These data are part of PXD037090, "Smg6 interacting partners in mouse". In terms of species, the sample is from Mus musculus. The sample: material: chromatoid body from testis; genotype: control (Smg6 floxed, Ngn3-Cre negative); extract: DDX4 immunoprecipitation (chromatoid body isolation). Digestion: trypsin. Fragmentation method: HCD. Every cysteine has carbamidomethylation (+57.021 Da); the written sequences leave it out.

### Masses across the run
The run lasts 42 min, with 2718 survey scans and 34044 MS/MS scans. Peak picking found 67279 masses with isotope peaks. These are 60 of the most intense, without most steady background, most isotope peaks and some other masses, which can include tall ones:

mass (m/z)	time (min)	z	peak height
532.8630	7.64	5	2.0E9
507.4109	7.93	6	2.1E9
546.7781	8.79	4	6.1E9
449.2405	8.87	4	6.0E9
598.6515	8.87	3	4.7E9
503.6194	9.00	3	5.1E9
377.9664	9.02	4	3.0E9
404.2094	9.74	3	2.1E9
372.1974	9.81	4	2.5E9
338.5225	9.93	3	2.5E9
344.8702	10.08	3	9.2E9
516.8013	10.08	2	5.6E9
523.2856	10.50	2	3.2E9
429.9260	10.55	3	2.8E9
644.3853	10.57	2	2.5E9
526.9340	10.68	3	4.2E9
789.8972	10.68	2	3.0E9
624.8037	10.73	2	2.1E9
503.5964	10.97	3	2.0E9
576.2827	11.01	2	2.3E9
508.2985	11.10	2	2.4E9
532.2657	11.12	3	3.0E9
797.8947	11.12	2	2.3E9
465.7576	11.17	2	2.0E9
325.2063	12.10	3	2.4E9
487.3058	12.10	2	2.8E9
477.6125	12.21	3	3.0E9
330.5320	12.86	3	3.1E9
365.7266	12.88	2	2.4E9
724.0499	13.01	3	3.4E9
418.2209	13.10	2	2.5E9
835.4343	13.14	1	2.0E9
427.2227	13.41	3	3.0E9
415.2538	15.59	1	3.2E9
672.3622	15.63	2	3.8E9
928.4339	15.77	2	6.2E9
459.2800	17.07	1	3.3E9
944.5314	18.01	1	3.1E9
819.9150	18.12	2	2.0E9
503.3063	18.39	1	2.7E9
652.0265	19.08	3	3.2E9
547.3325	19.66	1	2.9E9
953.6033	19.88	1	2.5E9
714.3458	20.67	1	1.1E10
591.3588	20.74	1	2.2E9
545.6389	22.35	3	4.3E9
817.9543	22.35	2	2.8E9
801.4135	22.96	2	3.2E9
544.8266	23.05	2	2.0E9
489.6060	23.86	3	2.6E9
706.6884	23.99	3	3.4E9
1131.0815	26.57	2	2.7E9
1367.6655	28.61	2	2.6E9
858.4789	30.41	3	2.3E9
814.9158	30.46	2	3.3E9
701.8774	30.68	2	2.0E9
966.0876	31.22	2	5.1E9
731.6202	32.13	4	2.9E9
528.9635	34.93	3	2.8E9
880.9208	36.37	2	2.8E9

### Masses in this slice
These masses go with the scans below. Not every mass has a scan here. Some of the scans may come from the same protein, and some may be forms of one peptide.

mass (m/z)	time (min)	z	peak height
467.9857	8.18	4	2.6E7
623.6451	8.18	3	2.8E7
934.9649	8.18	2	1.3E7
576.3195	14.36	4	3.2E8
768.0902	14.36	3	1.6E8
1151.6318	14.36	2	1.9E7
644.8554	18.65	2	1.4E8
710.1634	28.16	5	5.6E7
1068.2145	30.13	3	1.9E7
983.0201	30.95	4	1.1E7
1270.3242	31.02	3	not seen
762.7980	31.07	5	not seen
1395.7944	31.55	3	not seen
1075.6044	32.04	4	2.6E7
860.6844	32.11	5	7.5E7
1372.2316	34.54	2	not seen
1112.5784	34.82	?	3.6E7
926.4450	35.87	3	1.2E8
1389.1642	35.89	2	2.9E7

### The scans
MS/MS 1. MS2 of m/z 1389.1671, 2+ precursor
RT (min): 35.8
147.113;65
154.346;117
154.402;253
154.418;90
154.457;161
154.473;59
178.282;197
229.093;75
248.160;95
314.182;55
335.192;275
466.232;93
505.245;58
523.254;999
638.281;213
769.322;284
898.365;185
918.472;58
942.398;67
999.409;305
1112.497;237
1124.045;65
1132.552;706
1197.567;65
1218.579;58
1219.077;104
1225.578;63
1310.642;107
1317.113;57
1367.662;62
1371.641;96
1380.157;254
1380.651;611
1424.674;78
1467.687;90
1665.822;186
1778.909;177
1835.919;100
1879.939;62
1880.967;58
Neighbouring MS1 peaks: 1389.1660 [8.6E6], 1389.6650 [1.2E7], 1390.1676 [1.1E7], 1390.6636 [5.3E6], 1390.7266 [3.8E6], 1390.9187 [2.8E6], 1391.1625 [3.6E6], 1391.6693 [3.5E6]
What it could be:
#1 GGNIGDGGGAADRVINQILTEMDGMSTK, 0.99
Protein: Transitional endoplasmic reticulum ATPase (Vcp, Q01853)
Annotated peaks:
- 147.113: y1
- 229.093: b3
- 248.160: y2
- 335.192: y3
- 466.232: y4
- 505.245: y5-H2O
- 523.254: y5
- 638.281: y6
- 769.322: y7
- 898.365: y8
- 918.472: y16 2+
- 942.398: b12
- 999.409: y9
- 1112.497: y10
- 1124.045: y22-NH3 2+
- 1132.552: y22 2+
- 1197.567: b14
- 1218.579: y24 2+
- 1219.077: y24 2+ iso1
- 1225.578: y11
- 1310.642: b15
- 1380.157: prec-H2O 2+
- 1380.651: prec-NH3 2+
- 1424.674: b16
- 1467.687: y13
- 1665.822: b18
- 1778.909: b19
- 1835.919: y16

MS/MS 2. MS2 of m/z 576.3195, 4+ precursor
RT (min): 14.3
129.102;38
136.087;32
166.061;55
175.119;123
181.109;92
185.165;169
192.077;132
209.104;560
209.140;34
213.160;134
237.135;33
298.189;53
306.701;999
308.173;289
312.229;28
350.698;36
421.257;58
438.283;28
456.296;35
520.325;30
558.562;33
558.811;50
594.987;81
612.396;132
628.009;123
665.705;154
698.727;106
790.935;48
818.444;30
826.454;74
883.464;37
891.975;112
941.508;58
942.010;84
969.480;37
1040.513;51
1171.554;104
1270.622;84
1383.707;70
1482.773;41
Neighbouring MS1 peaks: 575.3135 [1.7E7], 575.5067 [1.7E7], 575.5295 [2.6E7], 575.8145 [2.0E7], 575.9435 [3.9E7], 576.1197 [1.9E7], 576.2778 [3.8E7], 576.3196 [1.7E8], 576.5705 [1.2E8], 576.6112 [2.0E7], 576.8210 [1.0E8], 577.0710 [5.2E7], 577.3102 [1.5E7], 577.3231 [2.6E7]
What it could be:
#1 AHVIVMAATNRPNSIDPALRR, 0.90
Protein: Transitional endoplasmic reticulum ATPase (Vcp, Q01853)
Annotated peaks:
- 175.119: y1
- 181.109: a2
- 185.165: int. VI-CO
- 209.104: b2
- 209.140: int. HV-CO
- 213.160: int. VI
- 237.135: int. HV
- 298.189: y5-NH3 2+
- 306.701: y5 2+
- 308.173: b3
- 312.229: int. VIV
- 421.257: b4
- 438.283: int. PALR
- 520.325: b5
- 558.562: y20 4+
- 558.811: y20 4+ iso1
- 594.987: y16 3+
- 612.396: y5
- 628.009: y17 3+
- 665.705: y18 3+
- 698.727: y19 3+
- 790.935: y14 2+
- 826.454: y15 2+
- 883.464: y16-NH3 2+
- 891.975: y16 2+
- 941.508: y17 2+
- 942.010: y17 2+ iso1

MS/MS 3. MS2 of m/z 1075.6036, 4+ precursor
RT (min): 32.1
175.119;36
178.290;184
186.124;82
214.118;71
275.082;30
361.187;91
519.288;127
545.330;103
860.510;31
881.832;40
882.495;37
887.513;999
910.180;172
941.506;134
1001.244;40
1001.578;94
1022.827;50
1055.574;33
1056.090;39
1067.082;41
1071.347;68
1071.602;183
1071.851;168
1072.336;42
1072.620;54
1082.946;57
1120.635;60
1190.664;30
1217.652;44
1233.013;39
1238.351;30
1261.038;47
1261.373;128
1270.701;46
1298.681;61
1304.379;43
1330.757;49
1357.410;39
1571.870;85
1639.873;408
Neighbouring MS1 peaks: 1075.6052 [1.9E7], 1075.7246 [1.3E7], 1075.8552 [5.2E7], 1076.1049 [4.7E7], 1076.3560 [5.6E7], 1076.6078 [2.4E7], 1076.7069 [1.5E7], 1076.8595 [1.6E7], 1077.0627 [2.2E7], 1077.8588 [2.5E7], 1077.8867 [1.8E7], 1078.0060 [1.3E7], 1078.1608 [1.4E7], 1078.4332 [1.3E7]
What it could be:
#1 NVFIIGATNRPDIIDPAILRPGRLDQLIYIPLPDEKSR, 0.90
Protein: Transitional endoplasmic reticulum ATPase (Vcp, Q01853)
Annotated peaks:
- 175.119: y1
- 186.124: a2
- 214.118: b2
- 361.187: b3
- 519.288: y4
- 887.513: y23 3+
- 910.180: b25 3+
- 941.506: y8
- 1001.244: y26 3+
- 1001.578: y26 3+ iso1
- 1055.574: y18 2+
- 1071.347: prec-NH3 4+
- 1071.602: prec-NH3 4+ iso1
- 1071.851: prec-NH3 4+ iso2
- 1217.652: y10
- 1238.351: y33 3+
- 1261.038: b34 3+
- 1261.373: b34 3+ iso1
- 1298.681: b12
- 1571.870: y13
- 1639.873: b15

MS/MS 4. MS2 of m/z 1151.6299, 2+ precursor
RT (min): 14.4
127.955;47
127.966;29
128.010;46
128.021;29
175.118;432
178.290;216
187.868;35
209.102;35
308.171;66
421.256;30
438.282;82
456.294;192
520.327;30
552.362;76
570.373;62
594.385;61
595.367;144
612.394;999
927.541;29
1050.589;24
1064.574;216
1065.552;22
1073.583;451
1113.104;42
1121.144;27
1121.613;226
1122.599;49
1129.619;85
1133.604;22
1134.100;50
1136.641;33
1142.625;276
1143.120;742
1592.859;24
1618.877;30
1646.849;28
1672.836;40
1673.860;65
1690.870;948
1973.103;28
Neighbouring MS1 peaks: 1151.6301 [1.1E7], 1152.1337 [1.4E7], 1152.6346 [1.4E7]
The same neutral mass as scan 2, in a different charge state and at about the same time. The peaks in common include that scan's b2, b3, b4, b5, y1 and y5.
What it could be:
#1 AHVIVMAATNRPNSIDPALRR, 0.90
Protein: Transitional endoplasmic reticulum ATPase (Vcp, Q01853)
Annotated peaks:
- 175.118: y1
- 209.102: b2
- 308.171: b3
- 421.256: b4
- 438.282: int. PALR
- 520.327: b5
- 595.367: y5-NH3
- 612.394: y5
- 927.541: y8
- 1064.574: b20 2+
- 1121.613: y10-NH3
- 1142.625: prec-H2O 2+
- 1143.120: prec-NH3 2+
- 1672.836: b16-H2O
- 1673.860: b16-NH3
- 1690.870: b16

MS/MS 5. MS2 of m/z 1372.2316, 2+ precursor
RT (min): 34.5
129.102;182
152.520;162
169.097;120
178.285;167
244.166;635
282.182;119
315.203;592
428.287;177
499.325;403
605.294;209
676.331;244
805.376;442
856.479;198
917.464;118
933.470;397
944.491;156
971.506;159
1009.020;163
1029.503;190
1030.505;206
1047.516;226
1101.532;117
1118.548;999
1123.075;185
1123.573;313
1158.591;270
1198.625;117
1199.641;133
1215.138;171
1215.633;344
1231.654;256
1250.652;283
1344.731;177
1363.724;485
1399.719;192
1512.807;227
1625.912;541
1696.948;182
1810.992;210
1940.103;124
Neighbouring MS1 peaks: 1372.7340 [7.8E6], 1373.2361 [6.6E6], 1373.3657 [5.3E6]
What it could be:
#1 KAFEEAEKNAPAIIFIDELDAIAPK, 0.99
Protein: Transitional endoplasmic reticulum ATPase (Vcp, Q01853)
Annotated peaks:
- 129.102: y1-H2O
- 169.097: int. AP
- 244.166: y2
- 282.182: int. PAI
- 315.203: y3
- 428.287: y4
- 499.325: y5
- 605.294: b5
- 676.331: b6
- 805.376: b7
- 856.479: y8
- 933.470: b8
- 944.491: b17 2+
- 971.506: y9
- 1009.020: b18 2+
- 1029.503: b9-H2O
- 1030.505: b9-H2O iso1
- 1047.516: b9
- 1101.532: b10-NH3
- 1118.548: b10
- 1123.075: b20 2+
- 1123.573: b20 2+ iso1
- 1158.591: b21 2+
- 1215.138: b22 2+
- 1215.633: b22 2+ iso1
- 1231.654: y11
- 1250.652: b23 2+
- 1344.731: y12
- 1363.724: prec-NH3 2+
- 1399.719: b13
- 1512.807: b14
- 1625.912: y15
- 1696.948: y16
- 1810.992: y17

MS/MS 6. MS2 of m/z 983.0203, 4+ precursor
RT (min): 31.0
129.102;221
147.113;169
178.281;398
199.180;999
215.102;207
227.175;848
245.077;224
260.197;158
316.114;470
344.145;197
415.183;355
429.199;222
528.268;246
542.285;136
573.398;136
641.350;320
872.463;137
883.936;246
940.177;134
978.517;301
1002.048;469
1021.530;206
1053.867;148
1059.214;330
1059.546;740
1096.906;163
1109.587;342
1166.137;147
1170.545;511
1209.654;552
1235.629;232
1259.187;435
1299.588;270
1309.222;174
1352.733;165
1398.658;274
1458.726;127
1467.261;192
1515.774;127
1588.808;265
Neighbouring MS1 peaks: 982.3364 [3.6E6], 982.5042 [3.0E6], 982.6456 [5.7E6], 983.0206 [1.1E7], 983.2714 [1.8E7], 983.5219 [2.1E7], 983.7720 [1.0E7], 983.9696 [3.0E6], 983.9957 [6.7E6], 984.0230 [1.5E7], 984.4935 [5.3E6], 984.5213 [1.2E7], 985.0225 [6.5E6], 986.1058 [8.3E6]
What it could be:
#1 LIVDEAINEDNSVVSLSQPKMDELQLFRGDTVLLK, 0.90
Protein: Transitional endoplasmic reticulum ATPase (Vcp, Q01853)
Annotated peaks:
- 129.102: y1-H2O
- 147.113: y1
- 199.180: a2
- 215.102: int. VD
- 227.175: b2
- 245.077: int. DE
- 260.197: y2
- 316.114: int. DEA
- 344.145: int. VDE
- 415.183: int. VDEA
- 429.199: int. DEAI
- 573.398: y5
- 641.350: b6
- 978.517: prec-H2O 4+
- 1002.048: y17 2+
- 1059.214: y28 3+
- 1059.546: y28 3+ iso1
- 1096.906: y29 3+
- 1109.587: y19 2+
- 1166.137: y20 2+
- 1209.654: y21 2+
- 1259.187: y22 2+

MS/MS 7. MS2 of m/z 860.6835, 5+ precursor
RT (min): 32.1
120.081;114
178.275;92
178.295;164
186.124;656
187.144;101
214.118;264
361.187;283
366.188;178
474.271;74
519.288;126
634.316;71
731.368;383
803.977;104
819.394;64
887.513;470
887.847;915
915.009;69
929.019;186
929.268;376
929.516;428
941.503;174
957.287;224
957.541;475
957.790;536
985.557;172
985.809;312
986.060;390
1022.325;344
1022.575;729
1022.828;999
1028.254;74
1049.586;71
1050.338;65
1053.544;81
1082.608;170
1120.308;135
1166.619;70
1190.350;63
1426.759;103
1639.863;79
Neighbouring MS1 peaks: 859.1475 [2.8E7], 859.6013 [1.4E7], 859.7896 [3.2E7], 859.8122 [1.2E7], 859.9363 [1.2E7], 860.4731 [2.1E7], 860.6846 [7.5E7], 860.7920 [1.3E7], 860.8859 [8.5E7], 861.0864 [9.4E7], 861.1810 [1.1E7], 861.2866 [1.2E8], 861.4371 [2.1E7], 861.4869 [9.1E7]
The same neutral mass as scan 3, in a different charge state and at about the same time. The peaks in common include that scan's b2, b3, y4, y8 and y23 3+.
What it could be:
#1 NVFIIGATNRPDIIDPAILRPGRLDQLIYIPLPDEKSR, 0.90
Protein: Transitional endoplasmic reticulum ATPase (Vcp, Q01853)
Annotated peaks:
- 120.081: imm. F
- 186.124: a2
- 214.118: b2
- 361.187: b3
- 366.188: y6 2+
- 474.271: b4
- 519.288: y4
- 634.316: y5
- 731.368: y6
- 887.513: y23 3+
- 887.847: y23 3+ iso1
- 941.503: y8
- 1028.254: b28 3+
- 1082.608: b29 3+
- 1120.308: b30 3+
- 1190.350: b32 3+

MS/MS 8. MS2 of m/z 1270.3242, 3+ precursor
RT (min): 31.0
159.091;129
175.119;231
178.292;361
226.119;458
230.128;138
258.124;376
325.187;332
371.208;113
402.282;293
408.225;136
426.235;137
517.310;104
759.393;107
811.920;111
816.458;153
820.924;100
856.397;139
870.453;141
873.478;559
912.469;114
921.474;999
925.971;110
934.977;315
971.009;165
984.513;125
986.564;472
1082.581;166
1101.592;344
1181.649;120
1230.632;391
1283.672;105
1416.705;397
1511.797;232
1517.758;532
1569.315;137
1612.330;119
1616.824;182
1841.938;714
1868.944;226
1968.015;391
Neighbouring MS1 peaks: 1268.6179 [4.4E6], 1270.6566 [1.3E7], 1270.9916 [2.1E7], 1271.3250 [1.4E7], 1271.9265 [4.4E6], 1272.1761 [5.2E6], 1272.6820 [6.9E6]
What it could be:
#1 WALSQSNPSALRETVVEVPQVTWEDIGGLEDVKR, 0.99
Protein: Transitional endoplasmic reticulum ATPase (Vcp, Q01853)
Annotated peaks:
- 159.091: imm. W
- 175.119: y1
- 226.119: int. PQ
- 230.128: a2
- 258.124: b2
- 325.187: int. VPQ
- 371.208: b3
- 402.282: y3
- 426.235: int. PQVT
- 517.310: y4
- 811.920: b15-H2O 2+
- 816.458: y7
- 820.924: b15 2+
- 870.453: b16 2+
- 873.478: y8
- 912.469: y16-H2O 2+
- 921.474: y16 2+
- 925.971: b17-H2O 2+
- 934.977: b17 2+
- 971.009: y17 2+
- 984.513: b18 2+
- 986.564: y9
- 1101.592: y10
- 1230.632: y11
- 1416.705: y12
- 1511.797: y27 2+
- 1517.758: y13
- 1612.330: y29 2+
- 1616.824: y14
- 1841.938: y16
- 1868.944: b17
- 1968.015: b18

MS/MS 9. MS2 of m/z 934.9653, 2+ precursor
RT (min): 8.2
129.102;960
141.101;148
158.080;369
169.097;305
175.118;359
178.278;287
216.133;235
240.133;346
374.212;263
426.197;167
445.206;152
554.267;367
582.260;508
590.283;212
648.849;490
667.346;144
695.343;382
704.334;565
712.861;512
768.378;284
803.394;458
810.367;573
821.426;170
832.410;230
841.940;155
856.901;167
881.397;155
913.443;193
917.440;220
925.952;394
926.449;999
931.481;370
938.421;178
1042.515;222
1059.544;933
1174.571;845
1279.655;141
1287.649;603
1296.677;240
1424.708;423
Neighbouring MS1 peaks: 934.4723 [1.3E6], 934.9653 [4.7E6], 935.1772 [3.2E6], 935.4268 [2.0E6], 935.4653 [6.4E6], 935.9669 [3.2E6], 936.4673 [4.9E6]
What it could be:
#1 TSQQHLDQKVNSEAQR, 0.99
Protein: Coiled-coil domain-containing protein 13 (Ccdc13, D3YV10)
Annotated peaks:
- 175.118: y1
- 374.212: y3
- 445.206: b4
- 554.267: a5
- 582.260: b5
- 590.283: y5
- 667.346: a6
- 695.343: b6
- 704.334: y6
- 712.861: y12 2+
- 768.378: y13-NH3 2+
- 803.394: y7
- 810.367: b7
- 832.410: y14-NH3 2+
- 925.952: prec-H2O 2+
- 926.449: prec-NH3 2+
- 931.481: y8
- 938.421: b8
- 1042.515: y9-NH3
- 1059.544: y9
- 1174.571: y10
- 1287.649: y11
- 1424.708: y12

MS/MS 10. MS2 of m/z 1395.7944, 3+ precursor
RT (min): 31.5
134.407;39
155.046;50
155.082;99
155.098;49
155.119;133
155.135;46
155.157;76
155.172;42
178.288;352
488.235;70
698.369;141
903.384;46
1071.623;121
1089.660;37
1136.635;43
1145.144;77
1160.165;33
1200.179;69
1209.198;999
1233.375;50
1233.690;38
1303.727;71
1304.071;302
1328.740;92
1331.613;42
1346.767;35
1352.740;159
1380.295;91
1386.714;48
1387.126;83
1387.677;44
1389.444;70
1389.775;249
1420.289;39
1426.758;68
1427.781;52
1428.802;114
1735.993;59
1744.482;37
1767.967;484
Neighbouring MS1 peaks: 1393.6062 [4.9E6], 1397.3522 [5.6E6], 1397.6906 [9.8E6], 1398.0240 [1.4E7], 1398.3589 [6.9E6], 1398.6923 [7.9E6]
What it could be:
#1 KNVFIIGATNRPDIIDPAILRPGRLDQLIYIPLPDEK selected as M+1, 0.60
Protein: Transitional endoplasmic reticulum ATPase (Vcp, Q01853), if the peptide is right
Annotated peaks:
- 155.082: int. PG
- 488.235: y4
- 698.369: y6
- 1200.179: y21-H2O 2+
- 1209.198: y21 2+
- 1328.740: y11
- 1389.444: prec-H2O 3+
- 1389.775: prec-NH3 3+
- 1420.289: b26-NH3 2+
- 1426.758: b13
- 1428.802: b26 2+
- 1767.967: b16

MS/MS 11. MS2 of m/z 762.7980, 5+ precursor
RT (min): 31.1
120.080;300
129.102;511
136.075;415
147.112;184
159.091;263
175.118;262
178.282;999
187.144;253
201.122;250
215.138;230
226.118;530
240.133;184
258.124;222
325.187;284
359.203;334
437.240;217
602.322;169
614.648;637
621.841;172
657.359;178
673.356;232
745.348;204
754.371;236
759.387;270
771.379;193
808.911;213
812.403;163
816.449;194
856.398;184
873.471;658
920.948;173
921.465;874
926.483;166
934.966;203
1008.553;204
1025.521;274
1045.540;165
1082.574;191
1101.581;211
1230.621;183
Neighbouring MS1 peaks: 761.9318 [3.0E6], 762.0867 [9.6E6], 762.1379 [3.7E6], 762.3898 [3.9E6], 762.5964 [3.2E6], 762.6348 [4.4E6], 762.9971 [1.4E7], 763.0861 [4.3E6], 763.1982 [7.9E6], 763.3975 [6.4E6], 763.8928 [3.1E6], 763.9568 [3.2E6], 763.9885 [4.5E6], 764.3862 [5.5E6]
What it could be:
#1 WALSQSNPSALRETVVEVPQVTWEDIGGLEDVKR selected as M+1, 0.90
Protein: Transitional endoplasmic reticulum ATPase (Vcp, Q01853)
Annotated peaks:
- 159.091: imm. W
- 175.118: y1
- 201.122: int. LS
- 226.118: int. PQ
- 258.124: b2
- 325.187: int. VPQ
- 437.240: y8 2+
- 614.648: y16 3+
- 759.387: y13 2+
- 771.379: b14 2+
- 808.911: y14 2+
- 812.403: b15-NH3 2+
- 816.449: y7
- 873.471: y8
- 921.465: y16 2+
- 934.966: b17 2+
- 1101.581: y10
- 1230.621: y11

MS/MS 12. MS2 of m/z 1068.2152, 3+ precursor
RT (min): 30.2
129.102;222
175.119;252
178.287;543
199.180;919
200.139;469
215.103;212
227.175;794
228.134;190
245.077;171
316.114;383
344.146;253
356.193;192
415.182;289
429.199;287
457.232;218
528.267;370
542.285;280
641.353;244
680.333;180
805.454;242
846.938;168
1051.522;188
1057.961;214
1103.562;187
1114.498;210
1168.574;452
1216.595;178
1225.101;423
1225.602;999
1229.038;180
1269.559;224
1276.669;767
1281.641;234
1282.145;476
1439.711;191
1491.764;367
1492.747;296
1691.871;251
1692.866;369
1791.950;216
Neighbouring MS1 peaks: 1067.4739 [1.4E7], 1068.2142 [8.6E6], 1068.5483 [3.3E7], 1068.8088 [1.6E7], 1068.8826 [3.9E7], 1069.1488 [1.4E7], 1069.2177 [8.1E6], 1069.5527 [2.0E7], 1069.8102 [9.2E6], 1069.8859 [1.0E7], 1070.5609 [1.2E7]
What it could be:
#1 LIVDEAINEDNSVVSLSQPKMDELQLFR, 0.90
Protein: Transitional endoplasmic reticulum ATPase (Vcp, Q01853)
Annotated peaks:
- 175.119: y1
- 199.180: a2
- 227.175: b2
- 316.114: int. DEA
- 344.146: int. VDE
- 415.182: int. VDEA
- 429.199: int. DEAI
- 641.353: b6
- 805.454: y6
- 1051.522: y8
- 1103.562: y19 2+
- 1216.595: y21-NH3 2+
- 1225.101: y21 2+
- 1225.602: y21 2+ iso1
- 1276.669: y10
- 1281.641: y22 2+
- 1282.145: y22 2+ iso1
- 1491.764: y12
- 1691.871: y14
- 1692.866: y14 iso1

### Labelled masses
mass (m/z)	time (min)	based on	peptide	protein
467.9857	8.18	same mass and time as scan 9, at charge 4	TSQQHLDQKVNSEAQR	Ccdc13
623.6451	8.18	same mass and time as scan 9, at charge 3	TSQQHLDQKVNSEAQR	Ccdc13
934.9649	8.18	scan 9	TSQQHLDQKVNSEAQR	Ccdc13
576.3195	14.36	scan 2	AHVIVMAATNRPNSIDPALRR	Vcp
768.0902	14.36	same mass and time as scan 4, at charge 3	AHVIVMAATNRPNSIDPALRR	Vcp
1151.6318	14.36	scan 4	AHVIVMAATNRPNSIDPALRR	Vcp
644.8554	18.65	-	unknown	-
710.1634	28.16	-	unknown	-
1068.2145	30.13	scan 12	LIVDEAINEDNSVVSLSQPKMDELQLFR	Vcp
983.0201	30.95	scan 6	LIVDEAINEDNSVVSLSQPKMDELQLFRGDTVLLK	Vcp
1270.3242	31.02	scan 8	WALSQSNPSALRETVVEVPQVTWEDIGGLEDVKR	Vcp
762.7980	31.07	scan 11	WALSQSNPSALRETVVEVPQVTWEDIGGLEDVKR selected as M+1	Vcp
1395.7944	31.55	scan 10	KNVFIIGATNRPDIIDPAILRPGRLDQLIYIPLPDEK selected as M+1 (uncertain)	Vcp, if the peptide is right
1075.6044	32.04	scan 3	NVFIIGATNRPDIIDPAILRPGRLDQLIYIPLPDEKSR	Vcp
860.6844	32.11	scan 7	NVFIIGATNRPDIIDPAILRPGRLDQLIYIPLPDEKSR	Vcp
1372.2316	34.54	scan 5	KAFEEAEKNAPAIIFIDELDAIAPK	Vcp
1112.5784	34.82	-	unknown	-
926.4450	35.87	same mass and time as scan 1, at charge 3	GGNIGDGGGAADRVINQILTEMDGMSTK	Vcp
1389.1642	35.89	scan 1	GGNIGDGGGAADRVINQILTEMDGMSTK	Vcp

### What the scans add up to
- Scans 1, 2, 3, 4, 5, 6, 7, 8, 11 and 12: 7 peptides of Transitional endoplasmic reticulum ATPase (Vcp, Q01853). These scans cover residues 26-60, 288-312, 339-359, 454-487, 587-614 and 616-653 of its 806 residues. Scan 10 may belong here too.